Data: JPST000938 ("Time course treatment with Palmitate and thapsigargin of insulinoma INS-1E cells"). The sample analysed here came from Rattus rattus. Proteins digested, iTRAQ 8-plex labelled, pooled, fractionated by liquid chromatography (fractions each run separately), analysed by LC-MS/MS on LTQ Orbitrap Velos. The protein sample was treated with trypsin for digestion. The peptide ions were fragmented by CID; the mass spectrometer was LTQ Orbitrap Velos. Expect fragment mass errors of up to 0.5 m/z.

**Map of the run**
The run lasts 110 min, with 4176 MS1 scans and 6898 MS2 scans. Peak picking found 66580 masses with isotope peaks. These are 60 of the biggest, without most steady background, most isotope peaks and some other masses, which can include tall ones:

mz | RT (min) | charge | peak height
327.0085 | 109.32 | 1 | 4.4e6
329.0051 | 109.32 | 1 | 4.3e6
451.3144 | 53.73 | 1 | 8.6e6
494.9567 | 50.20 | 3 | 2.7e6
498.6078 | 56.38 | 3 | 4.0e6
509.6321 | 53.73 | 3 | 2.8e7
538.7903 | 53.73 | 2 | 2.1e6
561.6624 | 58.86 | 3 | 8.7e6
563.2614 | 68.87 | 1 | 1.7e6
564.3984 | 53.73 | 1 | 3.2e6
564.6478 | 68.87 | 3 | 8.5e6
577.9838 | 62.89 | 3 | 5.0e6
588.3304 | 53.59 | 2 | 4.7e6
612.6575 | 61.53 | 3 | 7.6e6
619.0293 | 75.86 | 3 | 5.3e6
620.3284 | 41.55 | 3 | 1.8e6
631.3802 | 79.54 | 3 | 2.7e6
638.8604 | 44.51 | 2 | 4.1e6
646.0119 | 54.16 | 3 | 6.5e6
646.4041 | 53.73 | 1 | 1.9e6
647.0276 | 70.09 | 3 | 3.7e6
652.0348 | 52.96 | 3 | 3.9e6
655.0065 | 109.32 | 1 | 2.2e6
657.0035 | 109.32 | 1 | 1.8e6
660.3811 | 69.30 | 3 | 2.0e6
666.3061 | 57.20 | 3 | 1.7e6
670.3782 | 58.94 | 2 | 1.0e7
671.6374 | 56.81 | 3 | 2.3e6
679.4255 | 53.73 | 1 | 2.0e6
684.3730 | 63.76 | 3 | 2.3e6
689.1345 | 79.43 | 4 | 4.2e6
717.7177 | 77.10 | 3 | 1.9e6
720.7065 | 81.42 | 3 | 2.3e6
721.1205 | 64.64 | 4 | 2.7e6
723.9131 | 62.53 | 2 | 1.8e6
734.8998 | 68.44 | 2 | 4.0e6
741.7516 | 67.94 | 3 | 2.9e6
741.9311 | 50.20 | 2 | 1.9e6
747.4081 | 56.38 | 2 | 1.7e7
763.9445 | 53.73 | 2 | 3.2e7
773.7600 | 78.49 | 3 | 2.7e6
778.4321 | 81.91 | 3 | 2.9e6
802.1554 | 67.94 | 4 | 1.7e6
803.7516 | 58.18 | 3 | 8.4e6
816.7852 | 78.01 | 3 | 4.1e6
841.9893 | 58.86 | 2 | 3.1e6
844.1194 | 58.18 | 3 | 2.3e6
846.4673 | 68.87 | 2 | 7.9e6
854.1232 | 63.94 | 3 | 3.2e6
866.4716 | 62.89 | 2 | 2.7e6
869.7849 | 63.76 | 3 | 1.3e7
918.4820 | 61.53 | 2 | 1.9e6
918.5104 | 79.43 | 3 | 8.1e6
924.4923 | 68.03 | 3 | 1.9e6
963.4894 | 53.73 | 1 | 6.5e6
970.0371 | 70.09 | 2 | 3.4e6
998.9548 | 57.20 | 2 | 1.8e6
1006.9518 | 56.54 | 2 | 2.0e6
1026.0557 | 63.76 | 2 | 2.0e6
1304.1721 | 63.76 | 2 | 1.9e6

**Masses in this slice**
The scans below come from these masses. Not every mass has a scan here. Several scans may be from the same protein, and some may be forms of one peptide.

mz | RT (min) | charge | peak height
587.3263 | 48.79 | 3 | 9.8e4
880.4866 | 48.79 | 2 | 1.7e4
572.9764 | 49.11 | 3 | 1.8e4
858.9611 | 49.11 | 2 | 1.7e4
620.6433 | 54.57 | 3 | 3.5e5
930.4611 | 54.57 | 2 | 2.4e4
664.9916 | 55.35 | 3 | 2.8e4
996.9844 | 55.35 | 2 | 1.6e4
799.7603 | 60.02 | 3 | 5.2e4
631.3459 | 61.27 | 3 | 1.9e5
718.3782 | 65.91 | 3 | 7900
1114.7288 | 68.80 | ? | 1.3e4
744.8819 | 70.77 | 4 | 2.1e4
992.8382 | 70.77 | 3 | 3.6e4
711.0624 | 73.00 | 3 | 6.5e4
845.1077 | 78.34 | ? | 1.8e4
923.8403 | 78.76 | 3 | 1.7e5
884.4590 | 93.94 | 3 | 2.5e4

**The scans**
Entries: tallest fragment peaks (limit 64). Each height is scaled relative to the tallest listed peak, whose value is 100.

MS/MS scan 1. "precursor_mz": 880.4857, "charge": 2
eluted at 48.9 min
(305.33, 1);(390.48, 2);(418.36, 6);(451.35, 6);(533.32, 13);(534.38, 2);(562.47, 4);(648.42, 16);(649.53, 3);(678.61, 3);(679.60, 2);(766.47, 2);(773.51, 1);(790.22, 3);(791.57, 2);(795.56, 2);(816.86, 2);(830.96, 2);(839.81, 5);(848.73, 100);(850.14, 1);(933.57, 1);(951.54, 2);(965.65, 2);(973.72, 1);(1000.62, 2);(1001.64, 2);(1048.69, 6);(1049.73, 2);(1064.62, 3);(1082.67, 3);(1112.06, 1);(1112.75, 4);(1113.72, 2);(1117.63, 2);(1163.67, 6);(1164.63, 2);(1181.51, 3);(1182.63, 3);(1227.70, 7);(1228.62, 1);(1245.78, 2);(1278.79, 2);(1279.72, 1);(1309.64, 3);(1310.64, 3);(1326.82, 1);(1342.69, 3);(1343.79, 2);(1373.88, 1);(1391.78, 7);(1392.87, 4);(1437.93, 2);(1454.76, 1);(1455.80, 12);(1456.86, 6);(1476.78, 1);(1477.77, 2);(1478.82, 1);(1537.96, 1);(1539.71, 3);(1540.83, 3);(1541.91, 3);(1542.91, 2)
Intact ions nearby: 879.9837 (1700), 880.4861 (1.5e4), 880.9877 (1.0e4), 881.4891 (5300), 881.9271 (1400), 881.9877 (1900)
Assignments: 648.42 [b3], 533.32 [b2], 1227.70 [y8], 451.35 [y1], 418.36 [b1], 1163.67 [b8-H2O], 1112.75 [y7], 562.47 [y2-NH3], 678.61 [y3], 1181.51 [b8], 1342.69 [y9], 649.53 [b3 iso1], 1309.64 [b9], 1182.63 [b8 iso1], 1064.62 [b7-H2O], 1310.64 [b9 iso1], 1082.67 [b7], 534.38 [b2 iso1], 1113.72 [y7 iso1], 1164.63 [b8-H2O iso1], 791.57 [y4], 1343.79 [y9 iso1], 679.60 [y3 iso1], 1228.62 [y8 iso1]
Rank 1: [iTRAQ8plex]-LDDM[Oxidation]SSIVQK[iTRAQ8plex], secure, 99%
Source protein: Nuclear RNA export factor 1 (Nxf1, O88984, Rattus norvegicus)

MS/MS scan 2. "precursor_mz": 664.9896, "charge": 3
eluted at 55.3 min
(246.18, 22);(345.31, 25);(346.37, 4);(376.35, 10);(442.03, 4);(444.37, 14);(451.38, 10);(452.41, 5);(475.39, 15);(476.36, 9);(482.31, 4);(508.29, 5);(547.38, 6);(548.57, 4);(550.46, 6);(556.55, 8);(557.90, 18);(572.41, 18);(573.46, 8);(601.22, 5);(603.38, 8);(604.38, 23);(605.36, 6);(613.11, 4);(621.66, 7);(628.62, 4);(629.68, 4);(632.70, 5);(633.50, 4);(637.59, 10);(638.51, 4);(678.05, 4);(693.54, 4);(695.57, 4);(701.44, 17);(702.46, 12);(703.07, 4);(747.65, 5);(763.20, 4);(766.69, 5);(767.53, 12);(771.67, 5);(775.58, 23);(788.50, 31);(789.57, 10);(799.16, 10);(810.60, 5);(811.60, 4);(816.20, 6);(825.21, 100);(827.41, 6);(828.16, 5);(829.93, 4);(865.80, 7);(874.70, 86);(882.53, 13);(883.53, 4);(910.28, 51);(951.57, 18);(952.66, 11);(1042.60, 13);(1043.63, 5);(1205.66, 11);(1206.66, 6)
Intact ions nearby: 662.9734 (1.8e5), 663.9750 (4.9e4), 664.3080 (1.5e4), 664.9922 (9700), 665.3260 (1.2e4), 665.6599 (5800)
Assignments: 825.21 [b11^2], 874.70 [b12^2], 910.28 [b13^2], 788.50 [y7], 345.31 [y3], 775.58 [b10^2], 604.38 [b3], 246.18 [y2], 951.57 [y8], 572.41 [y5], 701.44 [y6], 475.39 [b2], 444.37 [y4], 882.53 [b5], 1042.60 [b6], 767.53 [b4], 952.66 [y8 iso1], 1205.66 [b7], 789.57 [y7 iso1], 376.35 [b1], 573.46 [y5 iso1], 603.38 [b7^2], 556.55 [y9^2], 605.36 [b3 iso1], 1206.66 [b7 iso1], 547.38 [y9-H2O^2], 1043.63 [b6 iso1], 883.53 [b5 iso1], 695.57 [y11^2]
Rank 1: [iTRAQ8plex]-AVEYDC[Carbamidomethyl]YSEQVVAR, secure, 99%
Source protein: Semaphorin 4C (Sema4c, A0A096MJS2, Rattus norvegicus)

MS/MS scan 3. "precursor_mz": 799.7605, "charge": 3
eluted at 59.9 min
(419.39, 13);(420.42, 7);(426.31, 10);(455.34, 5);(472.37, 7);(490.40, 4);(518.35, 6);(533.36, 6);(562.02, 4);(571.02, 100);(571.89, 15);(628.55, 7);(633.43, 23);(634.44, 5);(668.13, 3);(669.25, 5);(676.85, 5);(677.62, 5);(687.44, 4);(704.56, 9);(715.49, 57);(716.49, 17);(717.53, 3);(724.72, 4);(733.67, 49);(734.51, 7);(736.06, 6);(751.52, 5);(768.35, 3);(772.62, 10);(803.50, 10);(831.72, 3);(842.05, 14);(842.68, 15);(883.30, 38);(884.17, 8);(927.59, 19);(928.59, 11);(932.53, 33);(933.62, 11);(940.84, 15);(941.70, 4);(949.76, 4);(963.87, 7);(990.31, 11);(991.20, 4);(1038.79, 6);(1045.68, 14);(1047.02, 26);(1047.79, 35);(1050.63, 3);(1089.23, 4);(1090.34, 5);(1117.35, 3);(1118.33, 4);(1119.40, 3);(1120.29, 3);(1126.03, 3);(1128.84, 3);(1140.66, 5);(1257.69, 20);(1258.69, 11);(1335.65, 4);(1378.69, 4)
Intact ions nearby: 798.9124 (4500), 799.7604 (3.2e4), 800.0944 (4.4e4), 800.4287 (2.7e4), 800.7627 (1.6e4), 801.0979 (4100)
Assignments: 571.02 [y11^2], 715.49 [y7], 733.67 [y14^2], 883.30 [y17^2], 932.53 [b6], 1047.02 [b18-H2O^2 or b18-NH3^2], 633.43 [b3], 1257.69 [b9], 927.59 [y9], 716.49 [y7 iso1], 940.84 [y18^2], 842.05 [b13^2], 1045.68 [b7], 419.39 [b1], 1258.69 [b9 iso1], 933.62 [b6 iso1], 928.59 [y9 iso1], 990.31 [y19^2], 803.50 [b5], 704.56 [b4], 472.37 [y4], 736.06 [b11^2], 518.35 [b2], 676.85 [y13^2], 1140.66 [y11], 634.44 [b3 iso1], 687.44 [b4-NH3], 490.40 [a2]
Rank 1: [iTRAQ8plex]-NVDAVEIPDGRPDSGVPSLR, secure, 99%
Source protein: Immunity-related GTPase Q (Irgq, A0ABK0M2S5, Rattus norvegicus)

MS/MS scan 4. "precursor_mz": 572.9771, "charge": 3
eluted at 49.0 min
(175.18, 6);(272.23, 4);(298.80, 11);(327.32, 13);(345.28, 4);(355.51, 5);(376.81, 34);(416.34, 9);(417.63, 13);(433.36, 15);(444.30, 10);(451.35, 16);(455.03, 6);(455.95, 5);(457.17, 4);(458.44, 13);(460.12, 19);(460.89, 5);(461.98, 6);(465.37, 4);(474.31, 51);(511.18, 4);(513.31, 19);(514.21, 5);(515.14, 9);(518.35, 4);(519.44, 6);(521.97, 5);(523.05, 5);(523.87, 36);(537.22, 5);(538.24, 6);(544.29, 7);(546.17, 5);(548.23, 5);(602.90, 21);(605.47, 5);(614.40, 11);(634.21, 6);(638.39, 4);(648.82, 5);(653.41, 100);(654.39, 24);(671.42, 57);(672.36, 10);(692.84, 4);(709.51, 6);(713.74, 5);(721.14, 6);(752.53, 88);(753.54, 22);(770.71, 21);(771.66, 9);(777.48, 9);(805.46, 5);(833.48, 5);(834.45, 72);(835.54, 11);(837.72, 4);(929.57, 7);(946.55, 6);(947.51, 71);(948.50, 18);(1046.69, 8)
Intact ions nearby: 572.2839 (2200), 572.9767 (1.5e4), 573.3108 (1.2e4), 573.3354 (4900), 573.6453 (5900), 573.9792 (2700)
Assignments: 834.45 [b6], 947.51 [b7], 671.42 [y7], 474.31 [b7^2], 523.87 [b8^2], 376.81 [y8-H2O^2], 602.90 [b10^2], 513.31 [y5], 948.50 [b7 iso1], 433.36 [b1], 327.32 [y7-H2O^2], 835.54 [b6 iso1], 614.40 [y6], 672.36 [y7 iso1], 777.48 [b5], 416.34 [y4], 1046.69 [b8], 929.57 [b7-H2O], 175.18 [y1], 514.21 [y5 iso1], 465.37 [b7-H2O^2]
Rank 1: [iTRAQ8plex]-QGDGDGLVGTPGLAR, secure, 99%
Source protein: Pleckstrin homology domain-containing family M member 2 (Plekhm2, D4A932, Rattus norvegicus)

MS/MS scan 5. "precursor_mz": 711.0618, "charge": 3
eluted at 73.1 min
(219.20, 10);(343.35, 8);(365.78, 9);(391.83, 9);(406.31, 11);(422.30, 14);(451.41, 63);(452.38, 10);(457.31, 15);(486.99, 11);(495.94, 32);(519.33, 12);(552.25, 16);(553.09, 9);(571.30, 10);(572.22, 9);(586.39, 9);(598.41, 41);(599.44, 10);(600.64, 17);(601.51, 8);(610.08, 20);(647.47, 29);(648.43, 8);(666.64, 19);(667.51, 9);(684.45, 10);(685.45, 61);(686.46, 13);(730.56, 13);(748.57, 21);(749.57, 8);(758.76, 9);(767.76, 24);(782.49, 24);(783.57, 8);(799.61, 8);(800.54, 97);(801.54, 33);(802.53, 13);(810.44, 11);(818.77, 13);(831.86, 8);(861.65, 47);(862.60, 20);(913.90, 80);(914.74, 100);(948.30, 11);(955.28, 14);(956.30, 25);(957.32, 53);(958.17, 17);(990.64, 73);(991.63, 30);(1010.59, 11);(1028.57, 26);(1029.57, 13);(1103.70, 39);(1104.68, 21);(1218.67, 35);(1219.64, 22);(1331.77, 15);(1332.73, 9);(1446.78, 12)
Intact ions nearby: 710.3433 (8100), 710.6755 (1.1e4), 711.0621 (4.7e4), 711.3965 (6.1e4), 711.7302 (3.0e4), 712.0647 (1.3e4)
Assignments: 800.54 [y4], 990.64 [b6], 451.41 [y1], 685.45 [y3], 861.65 [b5], 598.41 [y2], 1103.70 [b7], 1218.67 [b8], 801.54 [y4 iso1], 495.94 [b6^2], 991.63 [b6 iso1], 647.47 [b3], 1028.57 [y6], 767.76 [b11^2], 782.49 [y4-H2O], 1219.64 [b8 iso1], 1104.68 [b7 iso1], 748.57 [b4], 862.60 [b5 iso1], 610.08 [b8^2], 666.64 [b9^2], 552.25 [b7^2], 1331.77 [b9], 457.31 [y5^2], 730.56 [b4-H2O], 686.46 [y3 iso1], 1029.57 [y6 iso1], 519.33 [b2], 1446.78 [b10], 486.99 [b6-H2O^2], 1010.59 [y6-H2O], 406.31 [b1], 599.44 [y2 iso1], 452.38 [y1 iso1], 571.30 [y7^2], 1332.73 [b9 iso1], 343.35 [y3^2], 648.43 [b3 iso1], 831.86 [b12-H2O^2], 749.57 [b4 iso1], 783.57 [y4-H2O iso1]
Rank 1: [iTRAQ8plex]-TLQTLEIDLDSM[Oxidation]K[iTRAQ8plex], secure, 99%
Source protein: Keratin, type I cytoskeletal 18 (Krt18, Q5BJY9, Rattus norvegicus) (or a close relative)

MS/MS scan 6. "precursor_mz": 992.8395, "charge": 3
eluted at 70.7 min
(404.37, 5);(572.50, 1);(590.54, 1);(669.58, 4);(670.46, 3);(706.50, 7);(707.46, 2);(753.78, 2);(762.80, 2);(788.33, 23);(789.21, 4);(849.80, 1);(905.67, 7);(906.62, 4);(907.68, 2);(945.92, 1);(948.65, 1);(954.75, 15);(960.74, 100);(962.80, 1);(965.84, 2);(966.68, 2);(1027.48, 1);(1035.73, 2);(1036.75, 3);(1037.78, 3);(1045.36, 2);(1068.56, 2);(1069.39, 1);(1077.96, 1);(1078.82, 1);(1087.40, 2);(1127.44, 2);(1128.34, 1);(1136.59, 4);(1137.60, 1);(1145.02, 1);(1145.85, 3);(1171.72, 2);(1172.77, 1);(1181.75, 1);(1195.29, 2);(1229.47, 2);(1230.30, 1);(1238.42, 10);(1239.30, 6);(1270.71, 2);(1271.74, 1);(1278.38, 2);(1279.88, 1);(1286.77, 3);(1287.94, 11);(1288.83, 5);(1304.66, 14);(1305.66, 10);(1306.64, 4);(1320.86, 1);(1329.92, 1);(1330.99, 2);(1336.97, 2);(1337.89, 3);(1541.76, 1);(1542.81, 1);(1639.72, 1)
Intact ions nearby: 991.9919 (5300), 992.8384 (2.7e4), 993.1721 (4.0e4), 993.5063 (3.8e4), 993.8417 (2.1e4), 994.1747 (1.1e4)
Assignments: 788.33 [b12-H3PO4^2], 954.75 [y17^2], 1304.66 [y12], 1305.66 [y12 iso1], 1238.42 [y23-H3PO4^2], 706.50 [y6], 905.67 [b6], 404.37 [b1], 669.58 [b9^2], 1136.59 [y10], 1286.77 [y12-H2O], 1337.89 [b9], 1087.40 [b18-H3PO4^2], 707.46 [y6 iso1], 1137.60 [y10 iso1]
Rank 1: [iTRAQ8plex]-VSVTVDYIRPAS[Phospho]PATETVPAFSER, secure, 98%
Source protein: Staphylococcal nuclease domain-containing protein 1 (Snd1, Q66X93, Rattus norvegicus)

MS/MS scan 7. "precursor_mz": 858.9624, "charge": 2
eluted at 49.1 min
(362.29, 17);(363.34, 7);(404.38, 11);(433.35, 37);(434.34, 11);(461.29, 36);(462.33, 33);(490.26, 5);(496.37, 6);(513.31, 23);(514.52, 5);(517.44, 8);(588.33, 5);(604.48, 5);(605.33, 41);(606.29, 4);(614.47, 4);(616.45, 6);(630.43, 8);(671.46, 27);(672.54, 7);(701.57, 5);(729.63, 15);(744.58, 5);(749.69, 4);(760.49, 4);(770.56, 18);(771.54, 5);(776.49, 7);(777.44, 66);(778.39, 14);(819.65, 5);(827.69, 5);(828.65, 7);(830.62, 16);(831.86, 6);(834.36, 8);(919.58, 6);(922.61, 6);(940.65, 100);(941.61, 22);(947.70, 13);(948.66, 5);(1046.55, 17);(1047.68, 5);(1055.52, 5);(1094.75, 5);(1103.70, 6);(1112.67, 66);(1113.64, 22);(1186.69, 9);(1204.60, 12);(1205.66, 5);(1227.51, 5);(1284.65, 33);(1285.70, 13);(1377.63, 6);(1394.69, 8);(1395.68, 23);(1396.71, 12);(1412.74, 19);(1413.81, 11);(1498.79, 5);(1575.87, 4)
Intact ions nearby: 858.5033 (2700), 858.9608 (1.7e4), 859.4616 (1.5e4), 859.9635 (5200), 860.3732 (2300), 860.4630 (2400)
Same neutral mass as scan 4, at another charge and at about the same time. Recurring here: scan 4's b1, b5, b6, b7, b8, y5, y6 and y7.
Assignments: 940.65 [y10], 777.44 [b5], 1112.67 [y12], 605.33 [b3], 433.35 [b1], 1284.65 [y14], 671.46 [y7], 513.31 [y5], 1113.64 [y12 iso1], 941.61 [y10 iso1], 770.56 [y8], 1046.55 [b8], 778.39 [b5 iso1], 1285.70 [y14 iso1], 947.70 [b7], 1204.60 [b10], 434.34 [b1 iso1], 1186.69 [b10-H2O], 834.36 [b6], 672.54 [y7 iso1], 496.37 [y5-NH3], 919.58 [a7], 1103.70 [b9], 922.61 [y10-H2O], 948.66 [b7 iso1], 1227.51 [y13], 1094.75 [y12-H2O], 771.54 [y8 iso1], 1055.52 [y11], 1205.66 [b10 iso1], 588.33 [b3-NH3], 490.26 [b2], 1047.68 [b8 iso1], 606.29 [b3 iso1], 614.47 [y6], 760.49 [b5-NH3]
Rank 1: [iTRAQ8plex]-QGDGDGLVGTPGLAR, secure, 99%
Source protein: Pleckstrin homology domain-containing family M member 2 (Plekhm2, D4A932, Rattus norvegicus)

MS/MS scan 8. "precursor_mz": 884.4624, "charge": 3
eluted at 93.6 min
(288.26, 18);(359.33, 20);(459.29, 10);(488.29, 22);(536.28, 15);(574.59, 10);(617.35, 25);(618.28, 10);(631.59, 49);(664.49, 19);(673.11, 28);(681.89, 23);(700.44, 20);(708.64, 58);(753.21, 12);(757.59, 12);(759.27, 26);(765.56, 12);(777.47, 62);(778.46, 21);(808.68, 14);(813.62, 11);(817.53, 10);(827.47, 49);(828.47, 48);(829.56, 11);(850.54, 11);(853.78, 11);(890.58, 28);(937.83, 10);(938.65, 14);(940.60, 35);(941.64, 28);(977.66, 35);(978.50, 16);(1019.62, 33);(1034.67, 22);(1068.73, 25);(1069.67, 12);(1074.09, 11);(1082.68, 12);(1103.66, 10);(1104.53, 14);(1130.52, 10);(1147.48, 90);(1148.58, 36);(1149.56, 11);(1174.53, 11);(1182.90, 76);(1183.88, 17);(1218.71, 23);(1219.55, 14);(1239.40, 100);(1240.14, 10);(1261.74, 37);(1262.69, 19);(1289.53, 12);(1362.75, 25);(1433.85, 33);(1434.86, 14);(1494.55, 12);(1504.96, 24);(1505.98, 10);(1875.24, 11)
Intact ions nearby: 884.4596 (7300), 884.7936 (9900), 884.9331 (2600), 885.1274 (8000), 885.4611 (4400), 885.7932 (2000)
Assignments: no ion series assigned
Rank 1: unassigned

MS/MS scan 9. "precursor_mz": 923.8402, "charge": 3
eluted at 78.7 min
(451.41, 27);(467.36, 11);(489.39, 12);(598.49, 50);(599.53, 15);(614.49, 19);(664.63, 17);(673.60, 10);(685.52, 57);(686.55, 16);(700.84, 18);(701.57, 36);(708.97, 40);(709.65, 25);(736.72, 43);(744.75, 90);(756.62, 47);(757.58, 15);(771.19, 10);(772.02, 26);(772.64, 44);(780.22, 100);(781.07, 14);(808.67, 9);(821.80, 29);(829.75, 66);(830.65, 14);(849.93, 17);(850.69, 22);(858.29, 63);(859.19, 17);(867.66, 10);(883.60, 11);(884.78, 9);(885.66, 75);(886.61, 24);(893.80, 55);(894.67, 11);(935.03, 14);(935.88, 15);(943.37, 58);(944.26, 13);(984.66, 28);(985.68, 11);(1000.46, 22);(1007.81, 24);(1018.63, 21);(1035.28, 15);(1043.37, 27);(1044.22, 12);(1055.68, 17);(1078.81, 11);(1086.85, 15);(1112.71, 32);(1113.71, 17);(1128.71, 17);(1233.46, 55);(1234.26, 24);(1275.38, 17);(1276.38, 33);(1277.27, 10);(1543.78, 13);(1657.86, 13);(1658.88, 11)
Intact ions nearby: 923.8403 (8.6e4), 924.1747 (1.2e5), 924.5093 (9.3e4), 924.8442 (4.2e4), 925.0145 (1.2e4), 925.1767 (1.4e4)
Assignments: no ion series assigned
Rank 1: no reliable match

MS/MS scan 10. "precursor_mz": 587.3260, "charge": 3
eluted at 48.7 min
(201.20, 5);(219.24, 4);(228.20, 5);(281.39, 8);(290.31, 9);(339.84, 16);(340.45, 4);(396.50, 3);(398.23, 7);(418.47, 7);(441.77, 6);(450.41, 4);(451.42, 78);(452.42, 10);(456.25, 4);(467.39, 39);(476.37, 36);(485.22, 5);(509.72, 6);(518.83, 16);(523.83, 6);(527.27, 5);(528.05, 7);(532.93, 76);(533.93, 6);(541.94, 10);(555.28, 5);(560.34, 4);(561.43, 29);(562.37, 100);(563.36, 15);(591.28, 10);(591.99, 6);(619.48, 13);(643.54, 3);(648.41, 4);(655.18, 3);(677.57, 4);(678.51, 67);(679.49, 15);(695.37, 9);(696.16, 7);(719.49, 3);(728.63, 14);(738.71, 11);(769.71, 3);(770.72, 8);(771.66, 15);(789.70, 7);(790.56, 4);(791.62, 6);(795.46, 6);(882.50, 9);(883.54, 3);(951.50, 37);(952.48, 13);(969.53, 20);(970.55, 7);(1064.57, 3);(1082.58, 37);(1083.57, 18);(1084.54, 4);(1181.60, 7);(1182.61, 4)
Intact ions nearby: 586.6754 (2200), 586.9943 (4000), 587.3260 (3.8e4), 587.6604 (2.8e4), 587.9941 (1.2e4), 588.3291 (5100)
The same neutral mass as scan 1, in a different charge state and at about the same time. Shared peaks include that scan's b1, b3, b7, b8, y1, y3 and y4.
Assignments: 562.37 [y2-NH3], 451.42 [y1], 532.93 [b7-H2O^2], 678.51 [y3], 951.50 [b6-H2O], 1082.58 [b7], 476.37 [b6-H2O^2], 561.43 [y2-H2O], 969.53 [b6], 1083.57 [b7 iso1], 339.84 [y3^2], 563.36 [y2-NH3 iso1], 679.49 [y3 iso1], 952.48 [b6-H2O iso1], 541.94 [b7^2], 452.42 [y1 iso1], 591.28 [b8^2], 290.31 [y2^2], 882.50 [b5], 418.47 [b1], 970.55 [b6 iso1], 1181.60 [b8], 795.46 [b4], 791.62 [y4], 441.77 [b5^2], 485.22 [b6^2], 1182.61 [b8 iso1], 648.41 [b3], 1064.57 [b7-H2O], 883.54 [b5 iso1], 396.50 [y4^2]
Rank 1: [iTRAQ8plex]-LDDM[Oxidation]SSIVQK[iTRAQ8plex], secure, 99%
Source protein: Nuclear RNA export factor 1 (Nxf1, O88984, Rattus norvegicus)

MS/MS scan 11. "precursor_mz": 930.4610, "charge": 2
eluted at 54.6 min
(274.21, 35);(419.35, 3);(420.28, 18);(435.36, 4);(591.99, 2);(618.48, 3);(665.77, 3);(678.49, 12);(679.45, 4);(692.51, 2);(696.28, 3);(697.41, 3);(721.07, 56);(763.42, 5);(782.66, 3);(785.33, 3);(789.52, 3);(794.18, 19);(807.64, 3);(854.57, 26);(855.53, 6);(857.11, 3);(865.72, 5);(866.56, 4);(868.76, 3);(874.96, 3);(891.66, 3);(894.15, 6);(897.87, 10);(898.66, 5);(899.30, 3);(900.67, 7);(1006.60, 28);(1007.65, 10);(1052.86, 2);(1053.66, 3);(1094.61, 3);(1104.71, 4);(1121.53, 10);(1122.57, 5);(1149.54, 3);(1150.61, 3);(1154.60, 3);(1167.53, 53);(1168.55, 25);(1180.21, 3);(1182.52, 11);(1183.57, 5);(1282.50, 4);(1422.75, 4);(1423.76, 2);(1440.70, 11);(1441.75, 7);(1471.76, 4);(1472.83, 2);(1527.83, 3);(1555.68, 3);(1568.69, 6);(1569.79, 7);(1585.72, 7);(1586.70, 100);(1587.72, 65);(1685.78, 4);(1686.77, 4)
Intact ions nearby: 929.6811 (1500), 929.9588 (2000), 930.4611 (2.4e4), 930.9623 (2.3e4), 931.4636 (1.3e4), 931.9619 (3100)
Assignments: 1586.70 [b11], 1587.72 [b11 iso1], 721.07 [y12^2], 274.21 [y2], 1006.60 [y9], 854.57 [b4], 794.18 [b11^2], 420.28 [b1], 678.49 [y6], 1440.70 [y12], 1182.52 [b7], 1121.53 [y10], 1007.65 [y9 iso1], 1441.75 [y12 iso1], 1569.79 [b11-NH3], 855.53 [b4 iso1], 1568.69 [b11-H2O], 1122.57 [y10 iso1], 1183.57 [b7 iso1], 679.45 [y6 iso1], 1686.77 [b12 iso1], 1471.76 [b10], 1685.78 [b12], 1422.75 [y12-H2O], 1053.66 [b6], 789.52 [y7-H2O], 1154.60 [a7], 1472.83 [b10 iso1]
Rank 1: [iTRAQ8plex]-DYRDAQEFAADVR, secure, 99%
Source protein: Bromodomain-containing protein 2 (Brd2, Q6MGA9, Rattus norvegicus)

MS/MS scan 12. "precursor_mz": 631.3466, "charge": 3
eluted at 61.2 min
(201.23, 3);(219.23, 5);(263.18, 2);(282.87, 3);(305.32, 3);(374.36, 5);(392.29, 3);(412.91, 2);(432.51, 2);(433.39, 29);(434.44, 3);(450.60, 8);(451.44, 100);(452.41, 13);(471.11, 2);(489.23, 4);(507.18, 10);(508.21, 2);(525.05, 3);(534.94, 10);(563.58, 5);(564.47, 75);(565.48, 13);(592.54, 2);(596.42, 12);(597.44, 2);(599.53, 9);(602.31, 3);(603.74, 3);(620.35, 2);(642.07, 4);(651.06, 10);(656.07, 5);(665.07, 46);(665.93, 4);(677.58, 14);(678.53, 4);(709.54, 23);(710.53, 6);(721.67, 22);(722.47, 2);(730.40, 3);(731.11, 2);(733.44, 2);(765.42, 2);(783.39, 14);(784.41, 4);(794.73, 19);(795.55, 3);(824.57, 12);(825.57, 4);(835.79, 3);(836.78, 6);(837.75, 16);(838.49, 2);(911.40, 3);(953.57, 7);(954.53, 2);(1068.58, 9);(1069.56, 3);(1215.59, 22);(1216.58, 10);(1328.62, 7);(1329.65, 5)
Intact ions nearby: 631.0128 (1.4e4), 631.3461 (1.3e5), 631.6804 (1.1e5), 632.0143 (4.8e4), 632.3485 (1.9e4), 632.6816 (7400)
Assignments: 451.44 [y1], 564.47 [y2], 665.07 [b8^2], 433.39 [b1], 709.54 [b3], 1215.59 [b7], 721.67 [b9^2 or y9-H2O^2], 677.58 [y3], 565.48 [y2 iso1], 452.41 [y1 iso1], 596.42 [b2], 824.57 [y4 or b4], 534.94 [b6^2 or y6^2], 1216.58 [b7 iso1], 599.53 [b7-H2O^2], 1068.58 [b6 or y6], 1328.62 [b8], 953.57 [b5], 710.53 [b3 iso1], 656.07 [b8-H2O^2], 1329.65 [b8 iso1], 678.53 [y3 iso1], 730.40 [y9^2], 282.87 [y2^2], 597.44 [b2 iso1], 954.53 [b5 iso1]
Rank 1: [iTRAQ8plex]-QYLDEDM[Oxidation]LLK[iTRAQ8plex], secure, 99%
Source protein: Secretogranin-2 (Scg2, P10362, Rattus norvegicus)

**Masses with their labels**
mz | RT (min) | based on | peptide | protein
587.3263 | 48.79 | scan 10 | [iTRAQ8plex]-LDDM[Oxidation]SSIVQK[iTRAQ8plex] | Nxf1
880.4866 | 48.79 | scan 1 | [iTRAQ8plex]-LDDM[Oxidation]SSIVQK[iTRAQ8plex] | Nxf1
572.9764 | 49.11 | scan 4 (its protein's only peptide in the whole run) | [iTRAQ8plex]-QGDGDGLVGTPGLAR | Plekhm2 (rests on one peptide)
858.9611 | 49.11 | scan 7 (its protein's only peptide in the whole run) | [iTRAQ8plex]-QGDGDGLVGTPGLAR | Plekhm2 (rests on one peptide)
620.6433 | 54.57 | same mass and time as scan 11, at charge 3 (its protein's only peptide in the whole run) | [iTRAQ8plex]-DYRDAQEFAADVR | Brd2 (rests on one peptide)
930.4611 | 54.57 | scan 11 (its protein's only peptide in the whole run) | [iTRAQ8plex]-DYRDAQEFAADVR | Brd2 (rests on one peptide)
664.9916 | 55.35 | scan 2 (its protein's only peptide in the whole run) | [iTRAQ8plex]-AVEYDC[Carbamidomethyl]YSEQVVAR | Sema4c (rests on one peptide)
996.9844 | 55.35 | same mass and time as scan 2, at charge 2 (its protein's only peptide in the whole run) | [iTRAQ8plex]-AVEYDC[Carbamidomethyl]YSEQVVAR | Sema4c (rests on one peptide)
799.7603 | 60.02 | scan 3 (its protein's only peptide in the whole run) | [iTRAQ8plex]-NVDAVEIPDGRPDSGVPSLR | Irgq (rests on one peptide)
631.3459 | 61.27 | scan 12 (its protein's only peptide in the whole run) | [iTRAQ8plex]-QYLDEDM[Oxidation]LLK[iTRAQ8plex] | Scg2 (rests on one peptide)
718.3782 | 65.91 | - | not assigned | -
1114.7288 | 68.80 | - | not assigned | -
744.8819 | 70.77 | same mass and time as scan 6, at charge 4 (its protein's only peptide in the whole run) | [iTRAQ8plex]-VSVTVDYIRPAS[Phospho]PATETVPAFSER | Snd1 (rests on one peptide)
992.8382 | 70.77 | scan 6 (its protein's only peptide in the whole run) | [iTRAQ8plex]-VSVTVDYIRPAS[Phospho]PATETVPAFSER | Snd1 (rests on one peptide)
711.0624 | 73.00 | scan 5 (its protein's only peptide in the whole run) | [iTRAQ8plex]-TLQTLEIDLDSM[Oxidation]K[iTRAQ8plex] | Krt18 (or a close relative) (rests on one peptide)
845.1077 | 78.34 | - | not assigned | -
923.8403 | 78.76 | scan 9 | not assigned | -
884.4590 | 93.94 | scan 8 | not assigned | -